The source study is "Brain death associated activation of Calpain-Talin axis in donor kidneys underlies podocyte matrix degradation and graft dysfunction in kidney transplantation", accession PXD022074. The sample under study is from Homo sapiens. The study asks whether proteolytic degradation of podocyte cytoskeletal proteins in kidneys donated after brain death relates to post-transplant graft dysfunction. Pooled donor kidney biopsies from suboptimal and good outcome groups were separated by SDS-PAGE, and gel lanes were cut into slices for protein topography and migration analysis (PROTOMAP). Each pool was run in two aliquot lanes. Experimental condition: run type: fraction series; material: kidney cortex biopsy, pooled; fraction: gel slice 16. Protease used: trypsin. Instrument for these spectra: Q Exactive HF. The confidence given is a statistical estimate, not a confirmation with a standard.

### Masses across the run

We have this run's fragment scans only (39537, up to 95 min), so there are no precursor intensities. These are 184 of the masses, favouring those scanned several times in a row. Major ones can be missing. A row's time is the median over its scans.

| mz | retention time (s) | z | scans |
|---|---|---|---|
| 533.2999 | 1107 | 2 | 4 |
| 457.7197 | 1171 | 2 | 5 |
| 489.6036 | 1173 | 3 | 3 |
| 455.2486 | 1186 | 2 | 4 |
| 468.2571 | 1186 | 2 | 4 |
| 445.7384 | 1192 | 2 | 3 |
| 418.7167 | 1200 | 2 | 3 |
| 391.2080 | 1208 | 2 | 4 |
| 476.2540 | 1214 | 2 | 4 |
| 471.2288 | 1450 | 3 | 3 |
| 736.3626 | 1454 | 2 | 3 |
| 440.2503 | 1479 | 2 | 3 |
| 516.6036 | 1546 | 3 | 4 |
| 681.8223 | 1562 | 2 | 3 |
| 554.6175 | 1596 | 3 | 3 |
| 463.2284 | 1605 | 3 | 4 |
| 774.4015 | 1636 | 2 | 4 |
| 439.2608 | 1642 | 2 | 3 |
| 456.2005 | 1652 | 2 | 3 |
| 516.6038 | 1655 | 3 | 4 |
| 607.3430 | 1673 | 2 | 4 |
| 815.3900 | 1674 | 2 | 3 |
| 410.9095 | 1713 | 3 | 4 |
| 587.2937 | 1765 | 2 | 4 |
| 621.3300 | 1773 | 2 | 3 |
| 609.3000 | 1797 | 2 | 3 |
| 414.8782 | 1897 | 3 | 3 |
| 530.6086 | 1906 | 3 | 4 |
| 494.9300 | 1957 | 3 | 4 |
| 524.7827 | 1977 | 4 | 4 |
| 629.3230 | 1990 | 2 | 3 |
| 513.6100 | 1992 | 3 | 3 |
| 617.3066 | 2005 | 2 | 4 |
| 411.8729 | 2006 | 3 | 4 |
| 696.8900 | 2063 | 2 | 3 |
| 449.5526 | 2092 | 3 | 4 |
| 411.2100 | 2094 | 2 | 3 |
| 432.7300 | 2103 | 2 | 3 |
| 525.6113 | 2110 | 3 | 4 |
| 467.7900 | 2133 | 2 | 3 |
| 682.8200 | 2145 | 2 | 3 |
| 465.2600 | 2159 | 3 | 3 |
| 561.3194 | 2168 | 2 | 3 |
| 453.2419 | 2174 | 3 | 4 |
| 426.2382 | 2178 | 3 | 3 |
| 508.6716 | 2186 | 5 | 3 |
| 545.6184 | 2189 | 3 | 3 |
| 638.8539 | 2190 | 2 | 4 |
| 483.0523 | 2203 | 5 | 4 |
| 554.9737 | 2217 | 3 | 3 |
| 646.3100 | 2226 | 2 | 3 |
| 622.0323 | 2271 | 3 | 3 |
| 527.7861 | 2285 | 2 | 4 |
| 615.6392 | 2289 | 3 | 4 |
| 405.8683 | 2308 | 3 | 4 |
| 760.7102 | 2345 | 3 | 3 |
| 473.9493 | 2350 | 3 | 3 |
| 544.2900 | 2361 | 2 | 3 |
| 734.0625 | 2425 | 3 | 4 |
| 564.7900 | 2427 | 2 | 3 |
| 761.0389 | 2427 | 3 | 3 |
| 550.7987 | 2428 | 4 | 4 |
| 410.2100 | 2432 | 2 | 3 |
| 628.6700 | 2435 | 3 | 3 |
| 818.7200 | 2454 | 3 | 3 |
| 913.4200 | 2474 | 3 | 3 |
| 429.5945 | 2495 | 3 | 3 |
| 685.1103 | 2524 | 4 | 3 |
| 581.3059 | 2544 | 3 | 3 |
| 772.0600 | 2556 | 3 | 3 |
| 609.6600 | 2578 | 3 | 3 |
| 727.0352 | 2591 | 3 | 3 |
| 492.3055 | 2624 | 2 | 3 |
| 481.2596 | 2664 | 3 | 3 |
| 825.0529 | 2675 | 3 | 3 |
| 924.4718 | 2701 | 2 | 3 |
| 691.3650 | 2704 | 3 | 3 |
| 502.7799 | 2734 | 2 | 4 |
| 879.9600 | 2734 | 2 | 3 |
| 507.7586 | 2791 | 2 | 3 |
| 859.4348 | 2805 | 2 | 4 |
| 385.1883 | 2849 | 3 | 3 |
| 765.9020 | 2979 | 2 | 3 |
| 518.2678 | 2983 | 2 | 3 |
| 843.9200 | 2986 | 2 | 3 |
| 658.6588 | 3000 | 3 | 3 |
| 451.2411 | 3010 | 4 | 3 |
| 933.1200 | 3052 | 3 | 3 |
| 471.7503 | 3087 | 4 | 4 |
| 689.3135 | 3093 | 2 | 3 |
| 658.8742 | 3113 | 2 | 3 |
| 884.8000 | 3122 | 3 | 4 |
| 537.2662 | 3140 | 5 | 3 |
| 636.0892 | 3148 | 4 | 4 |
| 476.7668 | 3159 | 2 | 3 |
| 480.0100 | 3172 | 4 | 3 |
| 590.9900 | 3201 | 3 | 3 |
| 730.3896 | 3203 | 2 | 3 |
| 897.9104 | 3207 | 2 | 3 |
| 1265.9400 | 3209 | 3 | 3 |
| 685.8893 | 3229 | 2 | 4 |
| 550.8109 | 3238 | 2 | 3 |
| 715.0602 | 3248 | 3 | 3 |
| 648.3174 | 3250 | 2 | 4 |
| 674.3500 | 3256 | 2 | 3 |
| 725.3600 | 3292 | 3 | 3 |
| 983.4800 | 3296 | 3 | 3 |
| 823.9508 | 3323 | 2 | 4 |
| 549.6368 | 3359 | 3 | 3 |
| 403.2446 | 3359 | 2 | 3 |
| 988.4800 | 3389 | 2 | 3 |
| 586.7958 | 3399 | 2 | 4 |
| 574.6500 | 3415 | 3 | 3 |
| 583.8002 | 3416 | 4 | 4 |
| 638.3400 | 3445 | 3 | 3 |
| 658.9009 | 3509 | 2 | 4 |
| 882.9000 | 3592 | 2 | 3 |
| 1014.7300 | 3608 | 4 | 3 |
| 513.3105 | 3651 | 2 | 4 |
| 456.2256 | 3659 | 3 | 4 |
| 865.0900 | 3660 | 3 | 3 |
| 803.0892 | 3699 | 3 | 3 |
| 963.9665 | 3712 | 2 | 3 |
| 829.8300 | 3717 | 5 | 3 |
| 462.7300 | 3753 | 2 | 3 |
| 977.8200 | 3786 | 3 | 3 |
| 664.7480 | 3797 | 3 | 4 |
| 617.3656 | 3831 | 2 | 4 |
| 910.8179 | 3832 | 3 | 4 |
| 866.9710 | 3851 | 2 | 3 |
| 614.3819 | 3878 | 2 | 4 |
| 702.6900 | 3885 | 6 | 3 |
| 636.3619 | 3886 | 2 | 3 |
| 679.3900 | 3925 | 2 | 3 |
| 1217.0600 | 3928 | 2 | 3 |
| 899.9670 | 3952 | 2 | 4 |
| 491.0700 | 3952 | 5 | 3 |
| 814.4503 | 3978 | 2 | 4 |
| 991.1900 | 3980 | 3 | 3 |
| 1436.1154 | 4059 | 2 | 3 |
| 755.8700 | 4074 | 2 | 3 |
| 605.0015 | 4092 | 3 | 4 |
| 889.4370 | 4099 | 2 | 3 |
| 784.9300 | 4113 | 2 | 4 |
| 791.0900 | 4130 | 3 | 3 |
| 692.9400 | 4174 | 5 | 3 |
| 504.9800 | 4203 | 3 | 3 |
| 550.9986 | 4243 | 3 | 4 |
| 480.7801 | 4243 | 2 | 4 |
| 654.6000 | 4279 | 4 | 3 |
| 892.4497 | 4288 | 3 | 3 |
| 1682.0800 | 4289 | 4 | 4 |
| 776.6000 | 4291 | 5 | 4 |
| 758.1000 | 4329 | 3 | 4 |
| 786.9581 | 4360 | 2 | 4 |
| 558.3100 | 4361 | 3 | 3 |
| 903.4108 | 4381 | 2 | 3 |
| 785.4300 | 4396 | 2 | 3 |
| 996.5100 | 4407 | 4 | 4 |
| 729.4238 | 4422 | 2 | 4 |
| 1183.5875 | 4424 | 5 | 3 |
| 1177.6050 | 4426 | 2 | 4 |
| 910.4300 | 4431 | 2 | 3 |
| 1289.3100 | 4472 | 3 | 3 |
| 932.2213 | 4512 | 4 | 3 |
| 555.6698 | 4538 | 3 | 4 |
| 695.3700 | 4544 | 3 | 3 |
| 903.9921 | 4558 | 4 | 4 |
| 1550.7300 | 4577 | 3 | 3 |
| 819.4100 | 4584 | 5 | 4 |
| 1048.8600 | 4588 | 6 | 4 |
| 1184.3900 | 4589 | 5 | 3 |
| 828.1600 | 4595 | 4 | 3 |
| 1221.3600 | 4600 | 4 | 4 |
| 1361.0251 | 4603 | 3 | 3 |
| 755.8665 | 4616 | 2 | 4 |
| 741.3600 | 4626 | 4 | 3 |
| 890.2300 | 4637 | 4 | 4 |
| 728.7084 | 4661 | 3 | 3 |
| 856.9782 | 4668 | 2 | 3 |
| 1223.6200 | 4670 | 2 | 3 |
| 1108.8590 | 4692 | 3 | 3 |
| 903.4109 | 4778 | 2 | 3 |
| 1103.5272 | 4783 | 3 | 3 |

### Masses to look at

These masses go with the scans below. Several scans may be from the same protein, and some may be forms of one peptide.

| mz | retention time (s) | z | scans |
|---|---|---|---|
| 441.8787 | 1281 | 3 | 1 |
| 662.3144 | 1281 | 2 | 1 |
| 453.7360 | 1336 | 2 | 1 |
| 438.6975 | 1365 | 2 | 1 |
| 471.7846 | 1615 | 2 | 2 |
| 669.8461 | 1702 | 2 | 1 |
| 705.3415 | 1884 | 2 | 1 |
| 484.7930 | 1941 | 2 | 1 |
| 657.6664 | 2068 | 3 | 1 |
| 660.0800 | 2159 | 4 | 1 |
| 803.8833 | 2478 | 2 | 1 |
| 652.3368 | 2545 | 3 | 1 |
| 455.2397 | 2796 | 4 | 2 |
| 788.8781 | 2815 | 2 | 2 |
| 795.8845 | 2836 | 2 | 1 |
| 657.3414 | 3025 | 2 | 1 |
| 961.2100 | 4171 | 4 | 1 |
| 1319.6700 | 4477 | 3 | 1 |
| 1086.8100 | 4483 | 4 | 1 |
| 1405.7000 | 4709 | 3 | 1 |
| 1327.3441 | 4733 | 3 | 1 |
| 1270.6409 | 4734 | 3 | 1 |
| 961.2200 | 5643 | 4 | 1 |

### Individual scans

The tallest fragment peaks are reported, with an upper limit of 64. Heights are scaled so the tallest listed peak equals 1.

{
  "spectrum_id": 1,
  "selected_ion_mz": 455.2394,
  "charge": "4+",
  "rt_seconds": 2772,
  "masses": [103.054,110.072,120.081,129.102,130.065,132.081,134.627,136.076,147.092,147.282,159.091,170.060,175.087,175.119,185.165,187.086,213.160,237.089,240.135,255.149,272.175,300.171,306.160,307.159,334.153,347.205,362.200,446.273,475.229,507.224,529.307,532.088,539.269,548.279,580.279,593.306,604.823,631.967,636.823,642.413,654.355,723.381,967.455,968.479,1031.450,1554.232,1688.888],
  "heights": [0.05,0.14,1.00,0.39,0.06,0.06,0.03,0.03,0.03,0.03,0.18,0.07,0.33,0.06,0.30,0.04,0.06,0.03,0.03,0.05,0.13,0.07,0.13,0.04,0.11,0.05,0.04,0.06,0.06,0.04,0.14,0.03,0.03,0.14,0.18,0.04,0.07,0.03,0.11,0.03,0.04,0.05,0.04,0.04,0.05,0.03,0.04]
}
Leading candidate: FWLVIKEDGHM[Oxidation]VTAR
Estimated confidence: 0.99
Other candidates: none close
Ion assignments: Imm-H at 110.072; Imm-F at 120.081; Imm-W at 159.091; y1+ at 175.119; int LV-CO at 185.165; int LV at 213.160; int WL-CO at 272.175; int WL at 300.171; a2+ at 306.160; b2+ at 334.153; y3+ at 347.205; y4+ at 446.273; y9-H2O++ at 507.224; y5-CH4SO+ at 529.307; y10-CH4SO++ at 548.279; y10++ at 580.279; y5+ at 593.306; y11-CH4SO++ at 604.823; y11++ at 636.823; y9-CH4SO+ at 967.455; y9+ at 1031.450

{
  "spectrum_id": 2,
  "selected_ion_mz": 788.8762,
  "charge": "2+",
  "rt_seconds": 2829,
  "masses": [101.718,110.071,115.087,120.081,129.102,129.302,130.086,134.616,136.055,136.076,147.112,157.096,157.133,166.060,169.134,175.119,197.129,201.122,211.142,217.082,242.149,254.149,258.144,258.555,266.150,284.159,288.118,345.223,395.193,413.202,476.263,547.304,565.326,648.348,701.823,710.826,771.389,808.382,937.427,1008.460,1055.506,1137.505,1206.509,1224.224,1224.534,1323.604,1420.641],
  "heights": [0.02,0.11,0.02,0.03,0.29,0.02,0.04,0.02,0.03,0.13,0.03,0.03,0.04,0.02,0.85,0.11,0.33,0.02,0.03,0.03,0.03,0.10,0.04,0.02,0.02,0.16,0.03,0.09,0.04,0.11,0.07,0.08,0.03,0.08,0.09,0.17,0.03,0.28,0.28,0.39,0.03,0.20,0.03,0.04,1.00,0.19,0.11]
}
Leading candidate: GVPVSEAEC[Carbamidomethyl]TAMGLR
Estimated confidence: 0.99
Other candidates: none close
Ion assignments: a2+ at 129.102; b2+ at 157.096; int VP-CO at 169.134; y1+ at 175.119; int VP at 197.129; int SE at 217.082; b3+ at 254.149; int PVS-H2O at 266.150; int PVS at 284.159; int SEA at 288.118; y3+ at 345.223; int PVSE at 413.202; y4+ at 476.263; y5+ at 547.304; y6+ at 648.348; y13-H2O++ at 701.823; y13++ at 710.826; y7+ at 808.382; y8+ at 937.427; y9+ at 1008.460; y10+ at 1137.505; y11-H2O+ at 1206.509; y11+ at 1224.534; y12+ at 1323.604; y13+ at 1420.641

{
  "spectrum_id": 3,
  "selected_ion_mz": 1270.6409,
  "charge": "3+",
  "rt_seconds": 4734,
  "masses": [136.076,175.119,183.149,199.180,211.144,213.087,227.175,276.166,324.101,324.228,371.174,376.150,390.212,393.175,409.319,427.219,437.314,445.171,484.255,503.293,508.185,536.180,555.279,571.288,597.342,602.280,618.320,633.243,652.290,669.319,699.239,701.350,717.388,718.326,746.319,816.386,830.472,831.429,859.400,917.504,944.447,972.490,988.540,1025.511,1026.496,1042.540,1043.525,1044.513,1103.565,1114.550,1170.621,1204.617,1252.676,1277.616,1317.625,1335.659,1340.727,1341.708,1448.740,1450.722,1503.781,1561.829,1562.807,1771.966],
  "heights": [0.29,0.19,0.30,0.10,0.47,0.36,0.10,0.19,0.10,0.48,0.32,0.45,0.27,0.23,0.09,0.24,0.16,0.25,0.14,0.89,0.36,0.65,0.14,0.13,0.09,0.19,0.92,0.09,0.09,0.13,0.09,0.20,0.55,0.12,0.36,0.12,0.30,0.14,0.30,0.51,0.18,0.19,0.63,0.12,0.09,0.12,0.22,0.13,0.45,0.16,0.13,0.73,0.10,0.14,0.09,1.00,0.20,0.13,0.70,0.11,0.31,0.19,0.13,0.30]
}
Leading candidate: LLPTLDQNFQVAYPDYC[Carbamidomethyl]PLLIMTDASLVDLNTR
Estimated confidence: 0.98
Other candidates: none close
Ion assignments: Imm-Y at 136.076; y1+ at 175.119; int LP-CO at 183.149; a2+ at 199.180; int LP at 211.144; int PD at 213.087; b2+ at 227.175; y2+ at 276.166; int YC[Carbamidomethyl] at 324.101; b3+ at 324.228; int C[Carbamidomethyl]PL at 371.174; int YPD at 376.150; y3+ at 390.212; int PTLD at 427.219; int PLLI at 437.314; int C[Carbamidomethyl]PLL at 484.255; y4+ at 503.293; int PDYC[Carbamidomethyl] at 536.180; int PTLDQ at 555.279; y5+ at 618.320; int PTLDQN at 669.319; y6+ at 717.388; int PDYC[Carbamidomethyl]PL at 746.319; y7+ at 830.472; y8+ at 917.504; y9+ at 988.540; y10+ at 1103.565; b10+ at 1170.621; y11+ at 1204.617; y12+ at 1335.659; b12+ at 1340.727; y13+ at 1448.740; b13+ at 1503.781; y14+ at 1561.829; y16+ at 1771.966

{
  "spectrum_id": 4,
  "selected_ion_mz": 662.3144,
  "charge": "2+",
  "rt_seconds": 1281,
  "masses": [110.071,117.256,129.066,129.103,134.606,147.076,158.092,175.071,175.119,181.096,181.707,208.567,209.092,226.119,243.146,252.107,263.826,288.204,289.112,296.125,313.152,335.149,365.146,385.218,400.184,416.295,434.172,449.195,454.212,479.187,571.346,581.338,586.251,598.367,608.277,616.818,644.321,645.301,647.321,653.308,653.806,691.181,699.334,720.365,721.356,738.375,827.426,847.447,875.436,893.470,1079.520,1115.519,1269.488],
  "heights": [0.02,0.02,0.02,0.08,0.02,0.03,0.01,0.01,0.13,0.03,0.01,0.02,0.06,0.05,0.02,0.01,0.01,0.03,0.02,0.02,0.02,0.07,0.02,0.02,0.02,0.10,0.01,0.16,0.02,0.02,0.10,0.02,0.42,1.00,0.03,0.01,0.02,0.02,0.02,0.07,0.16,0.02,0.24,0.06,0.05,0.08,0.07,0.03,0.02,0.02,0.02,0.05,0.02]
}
Leading candidate: [Gln->pyro-Glu]-QPSSNKLHNC[Carbamidomethyl]R
Estimated confidence: 0.99
Other candidates: none close
Ion assignments: Imm-H at 110.071; int SS-CO at 147.076; y1-NH3+ at 158.092; int SS at 175.071; y1+ at 175.119; a2+ at 181.096; b2+ at 209.092; int NK at 243.146; int HN at 252.107; int SSN at 289.112; b3+ at 296.125; b6++ at 313.152; y2+ at 335.149; b4-H2O+ at 365.146; y3+ at 449.195; b5-H2O+ at 479.187; y4+ at 586.251; p-H2O++ at 653.308; p-NH3++ at 653.806; y5+ at 699.334; b7-H2O+ at 720.365; b7-NH3+ at 721.356; b7+ at 738.375; y6+ at 827.426; a8+ at 847.447; b8+ at 875.436

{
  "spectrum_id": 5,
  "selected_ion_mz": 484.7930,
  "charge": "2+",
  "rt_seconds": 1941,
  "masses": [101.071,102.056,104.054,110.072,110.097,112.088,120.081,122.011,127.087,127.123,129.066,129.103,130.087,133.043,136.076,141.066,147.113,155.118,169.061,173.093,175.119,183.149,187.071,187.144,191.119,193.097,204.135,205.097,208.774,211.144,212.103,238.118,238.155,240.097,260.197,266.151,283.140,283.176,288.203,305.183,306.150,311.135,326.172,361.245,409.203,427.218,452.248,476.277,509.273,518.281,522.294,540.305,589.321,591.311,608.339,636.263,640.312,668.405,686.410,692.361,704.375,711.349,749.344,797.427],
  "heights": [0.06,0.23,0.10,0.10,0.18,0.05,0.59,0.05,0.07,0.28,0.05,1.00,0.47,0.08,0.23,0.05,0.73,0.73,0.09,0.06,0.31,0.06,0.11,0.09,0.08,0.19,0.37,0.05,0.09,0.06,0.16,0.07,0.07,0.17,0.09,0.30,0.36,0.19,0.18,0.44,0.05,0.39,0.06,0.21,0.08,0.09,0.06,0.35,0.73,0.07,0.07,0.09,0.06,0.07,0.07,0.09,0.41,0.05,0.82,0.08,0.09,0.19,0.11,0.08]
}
Leading candidate: [Delta:H(2)C(2)]-KQPLDTLK
Estimated confidence: 0.90
Other candidates: none close
Ion assignments: Imm-Q at 101.071; a1+ at 127.123; y1-H2O+ at 129.103; y1-NH3+ at 130.087; y1+ at 147.113; b1+ at 155.118; b4-H2O++ at 238.155; y2+ at 260.197; b2-NH3+ at 266.151; b2+ at 283.176; int PLD at 326.172; y3+ at 361.245; int PLDT at 427.218; y4+ at 476.277; int PLDTL at 540.305; b5-NH3+ at 591.311; b5+ at 608.339; y6-H2O+ at 668.405; y6+ at 686.410; b6-NH3+ at 692.361

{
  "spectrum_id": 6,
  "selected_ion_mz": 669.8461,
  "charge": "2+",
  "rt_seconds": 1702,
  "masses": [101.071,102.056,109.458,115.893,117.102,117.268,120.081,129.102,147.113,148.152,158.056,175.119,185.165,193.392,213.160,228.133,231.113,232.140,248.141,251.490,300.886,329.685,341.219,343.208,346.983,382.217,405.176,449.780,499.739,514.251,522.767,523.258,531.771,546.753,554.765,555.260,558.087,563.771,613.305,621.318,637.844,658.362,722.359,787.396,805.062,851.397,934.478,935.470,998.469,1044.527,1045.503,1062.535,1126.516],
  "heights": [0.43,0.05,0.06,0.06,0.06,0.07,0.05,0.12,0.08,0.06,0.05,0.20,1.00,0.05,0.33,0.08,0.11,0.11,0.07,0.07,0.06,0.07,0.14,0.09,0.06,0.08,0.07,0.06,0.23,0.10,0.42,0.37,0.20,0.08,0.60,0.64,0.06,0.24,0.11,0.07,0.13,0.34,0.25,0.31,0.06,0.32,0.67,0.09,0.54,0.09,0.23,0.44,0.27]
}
Leading candidate: LVQFETNM[Oxidation]KGR
Estimated confidence: 0.99
Other candidates: none close
Ion assignments: Imm-Q at 101.071; Imm-E at 102.056; Imm-F at 120.081; y1+ at 175.119; a2+ at 185.165; b2+ at 213.160; int VQ at 228.133; y2+ at 232.140; b3+ at 341.219; y3-NH3+ at 343.208; int QFE at 405.176; y8++ at 499.739; y9-CH4SO++ at 531.771; y9-H2O++ at 554.765; y9-NH3++ at 555.260; y9++ at 563.771; y10++ at 613.305; y5+ at 621.318; p-CH4SO++ at 637.844; y6-CH4SO+ at 658.362; y6+ at 722.359; y7+ at 851.397; y8-CH4SO+ at 934.478; y8+ at 998.469; y9-CH4SO+ at 1062.535; y9+ at 1126.516

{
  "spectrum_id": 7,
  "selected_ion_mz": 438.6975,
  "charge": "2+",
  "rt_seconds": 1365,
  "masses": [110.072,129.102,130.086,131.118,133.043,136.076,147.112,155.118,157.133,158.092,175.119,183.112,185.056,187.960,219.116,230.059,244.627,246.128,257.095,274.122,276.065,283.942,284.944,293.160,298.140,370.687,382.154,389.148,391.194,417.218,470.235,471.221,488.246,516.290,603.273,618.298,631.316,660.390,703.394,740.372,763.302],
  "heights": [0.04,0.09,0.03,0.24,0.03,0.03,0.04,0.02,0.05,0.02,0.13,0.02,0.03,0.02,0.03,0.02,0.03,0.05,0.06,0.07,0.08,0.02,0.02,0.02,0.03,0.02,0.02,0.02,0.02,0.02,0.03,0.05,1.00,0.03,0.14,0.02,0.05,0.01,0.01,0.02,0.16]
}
Leading candidate: LC[Carbamidomethyl]DPSER
Estimated confidence: 0.99
Other candidates: none close
Ion assignments: Imm-C(cam) at 133.043; y1-NH3+ at 158.092; y1+ at 175.119; y4++ at 244.627; a2+ at 246.128; b2+ at 274.122; int C[Carbamidomethyl]D at 276.065; y6++ at 382.154; b3+ at 389.148; y3+ at 391.194; y4-H2O+ at 470.235; y4-NH3+ at 471.221; y4+ at 488.246; y5+ at 603.273; y6+ at 763.302

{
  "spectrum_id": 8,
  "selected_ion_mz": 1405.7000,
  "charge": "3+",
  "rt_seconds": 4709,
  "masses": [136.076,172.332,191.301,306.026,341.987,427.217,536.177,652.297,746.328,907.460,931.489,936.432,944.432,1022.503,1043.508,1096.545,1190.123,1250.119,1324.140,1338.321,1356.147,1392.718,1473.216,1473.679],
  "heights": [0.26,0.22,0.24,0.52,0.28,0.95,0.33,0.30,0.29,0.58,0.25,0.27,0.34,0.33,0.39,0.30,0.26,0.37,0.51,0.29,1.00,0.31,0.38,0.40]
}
Leading candidate: LLPTLDQNFQVAYPDYC[Carbamidomethyl]PLLIMTDASLVDLNTRM[Oxidation]EK picked at isotope +1
Estimated confidence: 0.45
Other candidates: LLPTLDQN[Deamidated]FQVAYPDYC[Carbamidomethyl]PLLIMTDASLVDLNTRM[Oxidation]EK [0.10]
Deamidation and a 13C precursor both add about 1 Da.
Ion assignments for the first candidate: Imm-Y at 136.076; int PTLD at 427.217; y7+ at 907.460; y8+ at 1022.503; y21++ at 1250.119; y23++ at 1356.147; y12+ at 1392.718; y25++ at 1473.216

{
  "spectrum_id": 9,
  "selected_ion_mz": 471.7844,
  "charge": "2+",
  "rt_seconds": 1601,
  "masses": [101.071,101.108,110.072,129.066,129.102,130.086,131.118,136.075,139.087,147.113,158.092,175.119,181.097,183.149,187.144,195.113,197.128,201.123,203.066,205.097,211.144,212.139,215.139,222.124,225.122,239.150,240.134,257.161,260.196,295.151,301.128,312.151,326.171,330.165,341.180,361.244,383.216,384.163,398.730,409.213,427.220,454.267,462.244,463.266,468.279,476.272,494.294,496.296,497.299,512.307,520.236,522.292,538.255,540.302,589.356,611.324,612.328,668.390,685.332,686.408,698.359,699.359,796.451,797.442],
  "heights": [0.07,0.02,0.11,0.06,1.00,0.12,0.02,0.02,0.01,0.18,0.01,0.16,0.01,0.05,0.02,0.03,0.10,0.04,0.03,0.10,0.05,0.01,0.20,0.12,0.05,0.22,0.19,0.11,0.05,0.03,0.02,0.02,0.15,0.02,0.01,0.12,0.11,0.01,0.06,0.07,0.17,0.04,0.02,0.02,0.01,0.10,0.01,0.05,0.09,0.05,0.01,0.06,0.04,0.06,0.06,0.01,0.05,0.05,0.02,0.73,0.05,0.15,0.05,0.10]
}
Compared with scan 5, this peptide measures about 26.02 Da lighter. The peaks in common include scan 5's y1+, y2+, y3+, y4+ and y6+. Shifted by that mass: that scan's b2+ to 257.161.
Leading candidate: KQPLDTLK
Estimated confidence: 0.99
Other candidates: none close
Ion assignments: Imm-Q at 101.071; a1+ at 101.108; y1-H2O+ at 129.102; y1-NH3+ at 130.086; y1+ at 147.113; b2-H2O+ at 239.150; b2-NH3+ at 240.134; b2+ at 257.161; y2+ at 260.196; int PLD at 326.171; y3+ at 361.244; b7++ at 398.730; int PLDT at 427.220; p-NH3++ at 463.266; y4+ at 476.272; int PLDTL at 540.302; y5+ at 589.356; y6+ at 686.408; b7+ at 796.451; y7-NH3+ at 797.442
Another precursor seems to contribute: ELSDIAHR, 2+, precursor 470.75. Ions: y1+ at 175.119; b3+ at 330.165; y3+ at 383.216; y4+ at 496.296; y5+ at 611.324; y6+ at 698.359

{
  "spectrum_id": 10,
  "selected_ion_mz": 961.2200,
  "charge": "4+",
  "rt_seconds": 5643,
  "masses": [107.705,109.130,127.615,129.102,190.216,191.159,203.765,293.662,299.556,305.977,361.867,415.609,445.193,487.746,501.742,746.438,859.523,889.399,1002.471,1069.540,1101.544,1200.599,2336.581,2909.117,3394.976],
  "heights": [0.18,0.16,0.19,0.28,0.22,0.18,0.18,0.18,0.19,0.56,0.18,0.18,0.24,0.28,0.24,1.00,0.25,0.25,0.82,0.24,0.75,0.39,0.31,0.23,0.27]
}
Leading candidate: MENFRPNIVVTGC[Carbamidomethyl]DAFEEDTWDELLIGSVEVKK picked at isotope +1
Estimated confidence: 0.60
Other candidates: none close
Ion assignments: y1-H2O+ at 129.102; b7++ at 445.193; b8++ at 501.742; y7+ at 746.438; y8+ at 859.523; b7+ at 889.399; b8+ at 1002.471; b9+ at 1101.544; b10+ at 1200.599

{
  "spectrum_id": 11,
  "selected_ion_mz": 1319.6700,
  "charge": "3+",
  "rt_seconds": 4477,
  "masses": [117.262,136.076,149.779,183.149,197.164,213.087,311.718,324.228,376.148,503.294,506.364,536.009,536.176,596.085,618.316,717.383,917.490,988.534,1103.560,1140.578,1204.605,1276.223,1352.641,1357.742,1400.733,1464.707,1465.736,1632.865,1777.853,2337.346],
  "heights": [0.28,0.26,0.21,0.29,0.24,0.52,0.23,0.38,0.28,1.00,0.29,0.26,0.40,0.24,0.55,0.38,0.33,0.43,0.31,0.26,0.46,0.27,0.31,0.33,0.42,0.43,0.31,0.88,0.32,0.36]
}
Leading candidate: KLLPTLDQN[Deamidated]FQVAYPDYC[Carbamidomethyl]PLLIM[Oxidation]TDASLVDLNTR picked at isotope +2
Estimated confidence: 0.35
Other candidates: KLLPTLDQNFQ[Deamidated]VAYPDYC[Carbamidomethyl]PLLIM[Oxidation]TDASLVDLNTR picked at isotope +2 [0.10]; KLLPTLDQ[Deamidated]NFQVAYPDYC[Carbamidomethyl]PLLIM[Oxidation]TDASLVDLNTR picked at isotope +2 [0.10]
Ion assignments for the first candidate: Imm-Y at 136.076; int PD at 213.087; int LLP at 324.228; int YPD at 376.148; y4+ at 503.294; int PDYC[Carbamidomethyl] at 536.176; y5+ at 618.316; y6+ at 717.383; y8+ at 917.490; y9+ at 988.534; y10+ at 1103.560; y11+ at 1204.605; y13-CH4SO+ at 1400.733; b14+ at 1632.865

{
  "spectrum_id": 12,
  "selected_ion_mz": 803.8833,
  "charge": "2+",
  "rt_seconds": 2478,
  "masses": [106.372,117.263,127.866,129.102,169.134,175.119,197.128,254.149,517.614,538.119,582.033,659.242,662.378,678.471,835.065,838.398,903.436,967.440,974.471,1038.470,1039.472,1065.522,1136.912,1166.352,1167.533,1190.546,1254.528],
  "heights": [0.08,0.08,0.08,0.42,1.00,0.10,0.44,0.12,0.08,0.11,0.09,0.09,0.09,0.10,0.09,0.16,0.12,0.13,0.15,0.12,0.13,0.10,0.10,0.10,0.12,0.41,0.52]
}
Compared with scan 2, this peptide measures about 30.01 Da heavier. Recurring here: that scan's b3+ and y1+. Moved by the same mass: scan 2's y7+ to 838.398, y8+ to 967.440, y9+ to 1038.470, y10+ to 1167.533, y11+ to 1254.528.
Leading candidate: GVPVSEAEC[Propionamide]TAM[Oxidation]GLR
Estimated confidence: 0.70
Other candidates: none close
Ion assignments: a2+ at 129.102; y1+ at 175.119; b3+ at 254.149; y7+ at 838.398; y8-CH4SO+ at 903.436; y8+ at 967.440; y9-CH4SO+ at 974.471; y9+ at 1038.470; y9+ isotope at 1039.472; y10+ at 1167.533; y11-CH4SO+ at 1190.546; y11+ at 1254.528

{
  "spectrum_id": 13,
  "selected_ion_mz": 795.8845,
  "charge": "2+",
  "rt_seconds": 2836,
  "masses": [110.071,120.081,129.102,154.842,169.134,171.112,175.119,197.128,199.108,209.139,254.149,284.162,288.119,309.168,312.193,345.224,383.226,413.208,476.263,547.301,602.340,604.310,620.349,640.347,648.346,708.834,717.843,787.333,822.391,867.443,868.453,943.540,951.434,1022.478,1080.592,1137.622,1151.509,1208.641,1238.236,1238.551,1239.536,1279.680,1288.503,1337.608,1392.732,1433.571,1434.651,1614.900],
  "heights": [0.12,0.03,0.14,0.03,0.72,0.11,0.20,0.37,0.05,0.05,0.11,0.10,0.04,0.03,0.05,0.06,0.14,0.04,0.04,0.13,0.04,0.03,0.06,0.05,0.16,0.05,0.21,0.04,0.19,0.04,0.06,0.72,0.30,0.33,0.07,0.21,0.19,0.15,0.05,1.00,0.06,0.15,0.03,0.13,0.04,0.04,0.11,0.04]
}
Relative to scan 2, the neutral mass is about 14.02 Da heavier. The peaks in common include that scan's b3+, y1+, y3+, y4+, y5+ and y6+. Moved by the same mass: scan 2's y7+ to 822.391, y8+ to 951.434, y9+ to 1022.478, y10+ to 1151.509, y11+ to 1238.551.
Leading candidate: GVPVSEAEC[Propionamide]TAMGLR
Estimated confidence: 0.75
Other candidates: none close
Ion assignments: a2+ at 129.102; int VP-CO at 169.134; int GL at 171.112; y1+ at 175.119; int VP at 197.128; b3+ at 254.149; int PVS at 284.162; int SEA at 288.119; y3+ at 345.224; int VPVS at 383.226; y4+ at 476.263; y5+ at 547.301; y6+ at 648.346; y13-H2O++ at 708.834; y13++ at 717.843; y7+ at 822.391; y8+ at 951.434; y9+ at 1022.478; y10+ at 1151.509; y11+ at 1238.551; y12+ at 1337.608; y13+ at 1434.651

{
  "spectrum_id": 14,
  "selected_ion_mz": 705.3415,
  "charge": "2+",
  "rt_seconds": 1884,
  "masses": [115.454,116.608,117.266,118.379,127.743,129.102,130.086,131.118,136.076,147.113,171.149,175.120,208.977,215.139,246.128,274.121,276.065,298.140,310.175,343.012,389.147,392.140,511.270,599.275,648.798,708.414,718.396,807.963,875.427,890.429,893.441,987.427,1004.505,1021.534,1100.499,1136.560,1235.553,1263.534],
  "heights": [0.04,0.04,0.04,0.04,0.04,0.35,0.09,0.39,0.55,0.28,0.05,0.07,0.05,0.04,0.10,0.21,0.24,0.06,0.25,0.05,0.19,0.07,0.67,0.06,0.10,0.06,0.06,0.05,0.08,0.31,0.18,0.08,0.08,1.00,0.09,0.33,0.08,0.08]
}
Relative to scan 7, this peptide measures about 533.29 Da heavier. The peaks in common include that scan's b2+ and b3+. Moved by the same mass, divided by the ion's charge: scan 7's y1+ to 708.414 (y5+ here), y4+ to 1021.534 (y8+ here), y4++ to 511.270 (y8++ here), y5+ to 1136.560 (y9+ here), y6++ to 648.798 (y10++ here).
Leading candidate: LC[Carbamidomethyl]DPSERELYK
Estimated confidence: 0.99
Other candidates: none close
Ion assignments: y1-H2O+ at 129.102; y1-NH3+ at 130.086; Imm-Y at 136.076; y1+ at 147.113; a2+ at 246.128; b2+ at 274.121; int C[Carbamidomethyl]D at 276.065; y2+ at 310.175; b3+ at 389.147; y8++ at 511.270; int PSERE at 599.275; y10++ at 648.798; y5+ at 708.414; b8+ at 987.427; y8-NH3+ at 1004.505; y8+ at 1021.534; b9+ at 1100.499; y9+ at 1136.560

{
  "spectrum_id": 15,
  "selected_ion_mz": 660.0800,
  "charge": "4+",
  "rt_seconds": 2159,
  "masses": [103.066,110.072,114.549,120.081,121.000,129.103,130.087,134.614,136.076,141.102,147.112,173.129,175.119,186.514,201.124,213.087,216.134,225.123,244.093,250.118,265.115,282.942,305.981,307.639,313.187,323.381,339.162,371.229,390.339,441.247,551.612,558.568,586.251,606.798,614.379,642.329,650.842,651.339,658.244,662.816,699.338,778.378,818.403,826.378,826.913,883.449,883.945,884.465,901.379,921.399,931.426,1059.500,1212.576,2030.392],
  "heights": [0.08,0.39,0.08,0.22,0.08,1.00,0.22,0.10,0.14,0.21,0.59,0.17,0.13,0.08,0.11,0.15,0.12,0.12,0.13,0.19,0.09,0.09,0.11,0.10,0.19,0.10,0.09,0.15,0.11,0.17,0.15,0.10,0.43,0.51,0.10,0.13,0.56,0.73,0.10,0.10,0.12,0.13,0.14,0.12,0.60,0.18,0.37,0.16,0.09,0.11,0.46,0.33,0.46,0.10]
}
Leading candidate: APDMDQLVLPSKQPSSNKLHNC[Carbamidomethyl]R picked at isotope +2
Estimated confidence: 0.85
Other candidates: APDMDQ[Deamidated]LVLPSKQPSSNKLHNC[Carbamidomethyl]R picked at isotope +1 [0.05]
Deamidation and a 13C precursor both add about 1 Da.
Ion assignments for the first candidate: Imm-H at 110.072; a2+ at 141.102; y1+ at 175.119; int PSK at 313.187; y14+++ at 551.612; y4+ at 586.251; y10++ at 606.798; b6+ at 658.244; y5+ at 699.338; y13++ at 778.378; y14-NH3++ at 818.403; y14++ at 826.913; y15++ at 883.449; y15++ isotope at 883.945; y10+ at 1212.576

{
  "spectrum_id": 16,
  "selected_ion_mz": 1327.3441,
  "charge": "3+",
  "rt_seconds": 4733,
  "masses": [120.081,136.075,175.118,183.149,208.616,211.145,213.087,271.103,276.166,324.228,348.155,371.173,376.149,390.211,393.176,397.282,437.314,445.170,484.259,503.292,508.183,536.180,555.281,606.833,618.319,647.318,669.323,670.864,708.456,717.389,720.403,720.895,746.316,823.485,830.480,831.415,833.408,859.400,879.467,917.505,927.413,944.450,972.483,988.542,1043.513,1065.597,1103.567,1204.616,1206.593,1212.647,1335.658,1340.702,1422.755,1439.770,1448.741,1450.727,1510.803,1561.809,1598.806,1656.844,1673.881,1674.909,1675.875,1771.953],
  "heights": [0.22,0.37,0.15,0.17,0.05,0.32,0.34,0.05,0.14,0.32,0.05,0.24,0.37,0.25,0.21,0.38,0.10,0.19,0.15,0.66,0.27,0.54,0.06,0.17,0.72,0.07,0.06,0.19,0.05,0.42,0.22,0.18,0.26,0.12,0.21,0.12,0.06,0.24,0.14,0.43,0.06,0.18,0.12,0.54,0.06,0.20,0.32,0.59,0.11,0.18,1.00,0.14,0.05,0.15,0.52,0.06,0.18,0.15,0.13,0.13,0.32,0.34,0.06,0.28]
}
Against scan 3, this peptide measures about 170.11 Da heavier. The peaks in common include that scan's y8+, y9+, y10+, y11+, y12+, y13+, y14+ and y16+. Shifted by that mass: that scan's b2+ to 397.282 (b3+ here), b10+ to 1340.702 (b11+ here), b12+ to 1510.803 (b13+ here), b13+ to 1673.881 (b14+ here).
Leading candidate: [Acetyl]-KLLPTLDQNFQVAYPDYC[Carbamidomethyl]PLLIMTDASLVDLNTR
Estimated confidence: 0.80
Other candidates: none close
Ion assignments: Imm-F at 120.081; Imm-Y at 136.075; y1+ at 175.118; int LP-CO at 183.149; int LP at 211.145; int PD at 213.087; y2+ at 276.166; int LLP at 324.228; int C[Carbamidomethyl]PL at 371.173; int YPD at 376.149; y3+ at 390.211; b3+ at 397.282; int PLLI at 437.314; int C[Carbamidomethyl]PLL at 484.259; y4+ at 503.292; int PDYC[Carbamidomethyl] at 536.180; b10++ at 606.833; y5+ at 618.319; int PTLDQN at 669.323; b11++ at 670.864; b6+ at 708.456; y6+ at 717.389; b12++ at 720.403; int PDYC[Carbamidomethyl]PL at 746.316; b7+ at 823.485; y7+ at 830.480; y8+ at 917.505; y9+ at 988.542; b9+ at 1065.597; y10+ at 1103.567; y11+ at 1204.616; b10+ at 1212.647; y12+ at 1335.658; b11+ at 1340.702; b12-NH3+ at 1422.755; b12+ at 1439.770; y13+ at 1448.741; b13+ at 1510.803; y14+ at 1561.809; b14-NH3+ at 1656.844; b14+ at 1673.881; y15+ at 1674.909; y16+ at 1771.953

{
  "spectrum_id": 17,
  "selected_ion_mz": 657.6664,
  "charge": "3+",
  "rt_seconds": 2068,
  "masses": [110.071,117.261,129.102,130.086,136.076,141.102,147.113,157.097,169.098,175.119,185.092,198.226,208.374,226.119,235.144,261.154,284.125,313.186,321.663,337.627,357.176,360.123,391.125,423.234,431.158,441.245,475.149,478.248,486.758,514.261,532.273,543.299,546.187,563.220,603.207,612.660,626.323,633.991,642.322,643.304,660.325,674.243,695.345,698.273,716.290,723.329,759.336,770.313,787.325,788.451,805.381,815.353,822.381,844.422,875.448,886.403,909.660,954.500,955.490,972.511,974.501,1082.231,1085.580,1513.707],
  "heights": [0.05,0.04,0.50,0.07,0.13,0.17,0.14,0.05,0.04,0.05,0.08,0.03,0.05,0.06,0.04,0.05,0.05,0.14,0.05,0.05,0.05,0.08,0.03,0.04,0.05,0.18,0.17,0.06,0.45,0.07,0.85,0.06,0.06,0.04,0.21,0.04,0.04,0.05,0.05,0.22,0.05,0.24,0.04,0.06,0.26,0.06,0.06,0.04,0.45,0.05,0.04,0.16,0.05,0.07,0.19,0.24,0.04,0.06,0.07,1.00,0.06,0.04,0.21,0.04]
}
Leading candidate: APDM[Oxidation]DQLVLPSKQPSSNK
Estimated confidence: 0.98
Other candidates: none close
Ion assignments: y1-H2O+ at 129.102; y1-NH3+ at 130.086; a2+ at 141.102; y1+ at 147.113; int PS-CO at 157.097; b2+ at 169.098; int PS at 185.092; int QP at 226.119; y2+ at 261.154; b3+ at 284.125; int PSK at 313.186; y6-H2O++ at 321.663; int DQL at 357.176; int PDM[Oxidation] at 360.123; int M[Oxidation]DQ at 391.125; b4+ at 431.158; int PSKQ at 441.245; int PDM[Oxidation]D at 475.149; y9-NH3++ at 478.248; y9++ at 486.758; y5-H2O+ at 514.261; y5+ at 532.273; y10++ at 543.299; b5+ at 546.187; int PDM[Oxidation]DQ at 603.207; y6-H2O+ at 642.322; y6-NH3+ at 643.304; y6+ at 660.325; b6+ at 674.243; int PDM[Oxidation]DQL at 716.290; b7-CH4SO+ at 723.329; a7+ at 759.336; b7-NH3+ at 770.313; b7+ at 787.325; y15++ at 844.422; y8+ at 875.448; b8+ at 886.403; y9-H2O+ at 954.500; y9-NH3+ at 955.490; y9+ at 972.511; y10+ at 1085.580

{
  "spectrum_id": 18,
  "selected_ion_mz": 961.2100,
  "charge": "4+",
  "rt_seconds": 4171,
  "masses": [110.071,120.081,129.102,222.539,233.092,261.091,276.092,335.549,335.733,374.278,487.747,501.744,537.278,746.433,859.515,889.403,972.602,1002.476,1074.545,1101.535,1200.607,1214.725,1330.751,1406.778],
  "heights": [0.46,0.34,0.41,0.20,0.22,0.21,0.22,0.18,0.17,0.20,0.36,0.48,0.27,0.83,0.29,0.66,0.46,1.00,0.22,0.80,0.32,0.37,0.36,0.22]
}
Leading candidate: MENFRPNIVVTGC[Carbamidomethyl]DAFEEDTWDELLIGSVEVKK picked at isotope +1
Estimated confidence: 0.90
Other candidates: none close
Ion assignments: Imm-F at 120.081; y1-H2O+ at 129.102; a2+ at 233.092; b2+ at 261.091; y3+ at 374.278; b8++ at 501.744; y7+ at 746.433; y8+ at 859.515; b7+ at 889.403; y9+ at 972.602; b8+ at 1002.476; b9+ at 1101.535; b10+ at 1200.607; y11+ at 1214.725

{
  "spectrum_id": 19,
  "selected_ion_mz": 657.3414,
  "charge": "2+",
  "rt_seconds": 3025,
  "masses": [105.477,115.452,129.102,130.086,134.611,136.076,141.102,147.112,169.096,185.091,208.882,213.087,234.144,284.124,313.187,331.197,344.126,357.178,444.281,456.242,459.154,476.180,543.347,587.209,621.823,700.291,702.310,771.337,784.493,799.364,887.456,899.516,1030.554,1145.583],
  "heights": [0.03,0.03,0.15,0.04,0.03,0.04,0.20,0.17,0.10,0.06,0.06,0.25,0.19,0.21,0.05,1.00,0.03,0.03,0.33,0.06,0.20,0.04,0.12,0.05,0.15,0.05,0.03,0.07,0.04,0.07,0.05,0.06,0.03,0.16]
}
Compared with scan 17, the neutral mass is about 657.31 Da lighter. Shared peaks include scan 17's b2+, b3+ and y1+.
Leading candidate: APDMDQLVLPSK
Estimated confidence: 0.99
Other candidates: none close
Ion assignments: y1-H2O+ at 129.102; y1-NH3+ at 130.086; a2+ at 141.102; y1+ at 147.112; b2+ at 169.096; int PS at 185.091; int PD at 213.087; y2+ at 234.144; b3+ at 284.124; y3-H2O+ at 313.187; y3+ at 331.197; int PDM at 344.126; int DQL at 357.178; y4+ at 444.281; int DQLV at 456.242; int PDMD at 459.154; y5+ at 543.347; int PDMDQ at 587.209; y11++ at 621.823; int PDMDQL at 700.291; b7+ at 771.337; y7+ at 784.493; y8+ at 899.516; y9+ at 1030.554; y10+ at 1145.583

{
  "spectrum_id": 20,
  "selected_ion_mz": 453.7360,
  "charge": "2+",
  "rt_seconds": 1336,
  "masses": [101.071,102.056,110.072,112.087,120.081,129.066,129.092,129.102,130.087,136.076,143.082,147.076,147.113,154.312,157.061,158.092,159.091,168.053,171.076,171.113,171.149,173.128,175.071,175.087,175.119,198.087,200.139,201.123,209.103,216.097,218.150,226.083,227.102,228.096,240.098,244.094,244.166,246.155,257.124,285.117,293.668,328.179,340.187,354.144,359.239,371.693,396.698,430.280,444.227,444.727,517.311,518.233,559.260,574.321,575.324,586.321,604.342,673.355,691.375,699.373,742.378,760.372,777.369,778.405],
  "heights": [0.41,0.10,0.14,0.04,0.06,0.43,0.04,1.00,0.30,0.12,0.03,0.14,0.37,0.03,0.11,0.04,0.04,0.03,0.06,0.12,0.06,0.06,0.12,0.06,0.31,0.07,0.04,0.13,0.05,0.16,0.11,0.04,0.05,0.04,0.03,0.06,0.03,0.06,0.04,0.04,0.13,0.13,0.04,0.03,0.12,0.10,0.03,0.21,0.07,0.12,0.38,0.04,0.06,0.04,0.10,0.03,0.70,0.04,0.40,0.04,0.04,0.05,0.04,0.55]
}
Leading candidate: GASSSSALAR
Estimated confidence: 0.99
Other candidates: none close
Ion assignments: a2+ at 101.071; Imm-R-NH3 at 112.087; b2+ at 129.066; int SS-CO at 147.076; int SS-H2O at 157.061; y1-NH3+ at 158.092; int SS at 175.071; y1+ at 175.119; b3-H2O+ at 198.087; b3+ at 216.097; y2+ at 246.155; b4-H2O+ at 285.117; y6-H2O++ at 293.668; y3+ at 359.239; y4+ at 430.280; p-H2O++ at 444.727; y5+ at 517.311; y6+ at 604.342; y7+ at 691.375; y8+ at 778.405

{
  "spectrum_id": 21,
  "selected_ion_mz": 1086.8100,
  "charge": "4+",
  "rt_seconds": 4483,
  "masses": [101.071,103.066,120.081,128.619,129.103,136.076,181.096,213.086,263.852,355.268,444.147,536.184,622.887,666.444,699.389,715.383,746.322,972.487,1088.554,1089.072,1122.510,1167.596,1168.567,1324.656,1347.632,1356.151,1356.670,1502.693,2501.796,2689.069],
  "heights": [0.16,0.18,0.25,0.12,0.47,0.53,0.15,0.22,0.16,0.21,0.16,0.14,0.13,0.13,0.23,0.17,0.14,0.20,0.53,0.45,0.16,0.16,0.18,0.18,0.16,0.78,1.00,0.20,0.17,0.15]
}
Leading candidate: KLLPTLDQNFQVAYPDYC[Carbamidomethyl]PLLIM[Oxidation]TDASLVDLNTRMEK picked at isotope +2
Estimated confidence: 0.35
Other candidates: KLLPTLDQNFQVAYPDYC[Carbamidomethyl]PLLIMTDASLVDLNTRM[Oxidation]EK picked at isotope +2 [0.25]
Localization is not certain.
Ion assignments for the first candidate: Imm-Q at 101.071; Imm-F at 120.081; Imm-Y at 136.076; b3+ at 355.268; b6+ at 666.444; b12++ at 699.389; y19++ at 1088.554; y20++ at 1168.567; y23-NH3++ at 1347.632; y23++ at 1356.151

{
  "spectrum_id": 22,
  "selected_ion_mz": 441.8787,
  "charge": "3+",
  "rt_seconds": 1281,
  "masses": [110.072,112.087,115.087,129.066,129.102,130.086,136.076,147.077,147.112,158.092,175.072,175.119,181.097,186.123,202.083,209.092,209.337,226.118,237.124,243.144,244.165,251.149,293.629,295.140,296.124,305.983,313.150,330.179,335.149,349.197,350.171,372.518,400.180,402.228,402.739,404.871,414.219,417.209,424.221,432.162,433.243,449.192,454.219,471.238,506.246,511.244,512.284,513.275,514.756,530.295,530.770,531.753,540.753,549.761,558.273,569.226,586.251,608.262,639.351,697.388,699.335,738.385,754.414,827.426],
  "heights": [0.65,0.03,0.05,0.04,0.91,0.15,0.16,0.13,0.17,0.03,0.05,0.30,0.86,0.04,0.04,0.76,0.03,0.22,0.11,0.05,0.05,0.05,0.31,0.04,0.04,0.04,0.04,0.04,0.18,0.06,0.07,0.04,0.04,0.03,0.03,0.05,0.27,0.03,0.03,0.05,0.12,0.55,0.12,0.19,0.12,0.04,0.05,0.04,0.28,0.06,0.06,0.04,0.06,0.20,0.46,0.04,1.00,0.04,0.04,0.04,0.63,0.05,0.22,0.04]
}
Same neutral mass as scan 4, at another charge and at about the same time. Recurring here: scan 4's b6++, b7+, y1+, y2+, y3+, y4+, y5+ and y6+.
Leading candidate: [Gln->pyro-Glu]-QPSSNKLHNC[Carbamidomethyl]R
Estimated confidence: 0.99
Other candidates: none close
Ion assignments: Imm-H at 110.072; Imm-R-NH3 at 112.087; int SS-CO at 147.077; y1-NH3+ at 158.092; int SS at 175.072; y1+ at 175.119; a2+ at 181.097; int SN at 202.083; b2+ at 209.092; int NK at 243.144; int LH at 251.149; y4++ at 293.629; b3+ at 296.124; b6++ at 313.150; int SNK at 330.179; y2+ at 335.149; y5++ at 350.171; y9+++ at 372.518; y10+++ at 404.871; y6++ at 414.219; int SSNK at 417.209; y3-NH3+ at 432.162; y3+ at 449.192; y7++ at 471.238; y8-NH3++ at 506.246; y8++ at 514.756; y9-NH3++ at 549.761; y9++ at 558.273; y4-NH3+ at 569.226; y4+ at 586.251; b6-NH3+ at 608.262; y5+ at 699.335; b7+ at 738.385; y6+ at 827.426

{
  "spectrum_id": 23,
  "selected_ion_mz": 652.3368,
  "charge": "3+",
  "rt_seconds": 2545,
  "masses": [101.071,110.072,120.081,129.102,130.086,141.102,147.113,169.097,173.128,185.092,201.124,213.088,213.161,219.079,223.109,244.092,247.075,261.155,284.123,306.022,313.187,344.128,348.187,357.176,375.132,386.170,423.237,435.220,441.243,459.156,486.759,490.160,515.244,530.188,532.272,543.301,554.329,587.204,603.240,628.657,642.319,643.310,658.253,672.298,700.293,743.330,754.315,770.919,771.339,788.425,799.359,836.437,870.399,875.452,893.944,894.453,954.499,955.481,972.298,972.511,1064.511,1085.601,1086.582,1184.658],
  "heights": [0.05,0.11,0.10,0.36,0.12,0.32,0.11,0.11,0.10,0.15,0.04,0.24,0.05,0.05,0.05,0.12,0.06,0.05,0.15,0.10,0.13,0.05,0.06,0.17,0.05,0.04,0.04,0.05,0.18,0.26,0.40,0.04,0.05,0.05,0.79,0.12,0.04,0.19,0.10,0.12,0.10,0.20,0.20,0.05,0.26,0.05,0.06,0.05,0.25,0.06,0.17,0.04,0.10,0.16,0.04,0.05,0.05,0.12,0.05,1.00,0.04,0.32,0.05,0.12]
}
Relative to scan 17, the neutral mass is about 15.99 Da lighter. Recurring here: scan 17's y1+, y2+, y5+, y8+, y9+, y9++, y10+ and y10++. Shifted by that mass, divided by the ion's charge: that scan's b5+ to 530.188, b6+ to 658.253, b7+ to 771.339, b8+ to 870.399, y15++ to 836.437.
Leading candidate: APDMDQLVLPSKQPSSNK
Estimated confidence: 0.99
Other candidates: none close
Ion assignments: Imm-Q at 101.071; y1-H2O+ at 129.102; y1-NH3+ at 130.086; a2+ at 141.102; y1+ at 147.113; b2+ at 169.097; int PS at 185.092; int PD at 213.088; int LV at 213.161; int DM-CO at 219.079; int DQ at 244.092; int DM at 247.075; y2+ at 261.155; b3+ at 284.123; int PSK at 313.187; int PDM at 344.128; y3+ at 348.187; int DQL at 357.176; int MDQ at 375.132; int PSSN at 386.170; y4+ at 435.220; int PSKQ at 441.243; int PDMD at 459.156; y9++ at 486.759; int DMDQ at 490.160; y5-NH3+ at 515.244; b5+ at 530.188; y5+ at 532.272; y10++ at 543.301; y17+++ at 628.657; y6-H2O+ at 642.319; y6-NH3+ at 643.310; b6+ at 658.253; int PDMDQL at 700.293; b7-NH3+ at 754.315; y14++ at 770.919; b7+ at 771.339; y7+ at 788.425; y15++ at 836.437; b8+ at 870.399; y8+ at 875.452; y16++ at 893.944; y16++ isotope at 894.453; y9-H2O+ at 954.499; y9-NH3+ at 955.481; y9+ at 972.511; y10+ at 1085.601; y11+ at 1184.658

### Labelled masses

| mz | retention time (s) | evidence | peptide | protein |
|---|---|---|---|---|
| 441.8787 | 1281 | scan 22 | [Gln->pyro-Glu]-QPSSNKLHNC[Carbamidomethyl]R | MTARC2 |
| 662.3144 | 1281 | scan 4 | [Gln->pyro-Glu]-QPSSNKLHNC[Carbamidomethyl]R | MTARC2 |
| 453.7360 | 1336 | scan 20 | GASSSSALAR | MTARC2 |
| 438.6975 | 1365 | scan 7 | LC[Carbamidomethyl]DPSER | MTARC2 |
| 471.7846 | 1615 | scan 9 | KQPLDTLK | MTARC2 |
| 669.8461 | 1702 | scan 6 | LVQFETNM[Oxidation]KGR | MTARC2 |
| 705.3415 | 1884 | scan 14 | LC[Carbamidomethyl]DPSERELYK | MTARC2 |
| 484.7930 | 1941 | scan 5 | [Delta:H(2)C(2)]-KQPLDTLK | MTARC2 |
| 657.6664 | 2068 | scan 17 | APDM[Oxidation]DQLVLPSKQPSSNK | MTARC2 |
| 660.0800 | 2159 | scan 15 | APDMDQLVLPSKQPSSNKLHNC[Carbamidomethyl]R picked at isotope +2 | MTARC2 |
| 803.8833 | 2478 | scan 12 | GVPVSEAEC[Propionamide]TAM[Oxidation]GLR (uncertain) | MTARC2 (or a close relative), if the peptide is right |
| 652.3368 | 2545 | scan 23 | APDMDQLVLPSKQPSSNK | MTARC2 |
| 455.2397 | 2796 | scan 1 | FWLVIKEDGHM[Oxidation]VTAR | MTARC2 |
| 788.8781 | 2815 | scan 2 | GVPVSEAEC[Carbamidomethyl]TAMGLR | MTARC2 (or a close relative) |
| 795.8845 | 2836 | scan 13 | GVPVSEAEC[Propionamide]TAMGLR (uncertain) | MTARC2 (or a close relative), if the peptide is right |
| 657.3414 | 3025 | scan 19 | APDMDQLVLPSK | MTARC2 |
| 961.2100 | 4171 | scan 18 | MENFRPNIVVTGC[Carbamidomethyl]DAFEEDTWDELLIGSVEVKK picked at isotope +1 | MTARC2 |
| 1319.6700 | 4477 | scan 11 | KLLPTLDQN[Deamidated]FQVAYPDYC[Carbamidomethyl]PLLIM[Oxidation]TDASLVDLNTR picked at isotope +2 (only a guess) | MTARC2, if the peptide is right |
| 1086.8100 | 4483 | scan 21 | KLLPTLDQNFQVAYPDYC[Carbamidomethyl]PLLIM[Oxidation]TDASLVDLNTRMEK picked at isotope +2 (only a guess) | MTARC2, if the peptide is right |
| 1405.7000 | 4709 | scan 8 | LLPTLDQNFQVAYPDYC[Carbamidomethyl]PLLIMTDASLVDLNTRM[Oxidation]EK picked at isotope +1 (only a guess) | MTARC2, if the peptide is right |
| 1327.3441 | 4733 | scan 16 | [Acetyl]-KLLPTLDQNFQVAYPDYC[Carbamidomethyl]PLLIMTDASLVDLNTR (uncertain) | MTARC2, if the peptide is right |
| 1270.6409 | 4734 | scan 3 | LLPTLDQNFQVAYPDYC[Carbamidomethyl]PLLIMTDASLVDLNTR | MTARC2 |
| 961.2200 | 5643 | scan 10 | MENFRPNIVVTGC[Carbamidomethyl]DAFEEDTWDELLIGSVEVKK picked at isotope +1 (uncertain) | MTARC2, if the peptide is right |

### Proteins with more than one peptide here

- Scans 1, 2, 3, 4, 5, 6, 7, 9, 14, 15, 17, 18, 19, 20, 22 and 23: 13 peptides of Mitochondrial amidoxime reducing component 2 (MTARC2, Q969Z3). These scans cover residues 2-11, 70-84, 92-106, 127-149, 179-189, 194-226, 233-265, 287-294 and 298-308 of its 335 residues. 1 of the peptides could also come from a close relative. Scans 8, 10, 11, 12, 13, 16 and 21 may belong here too.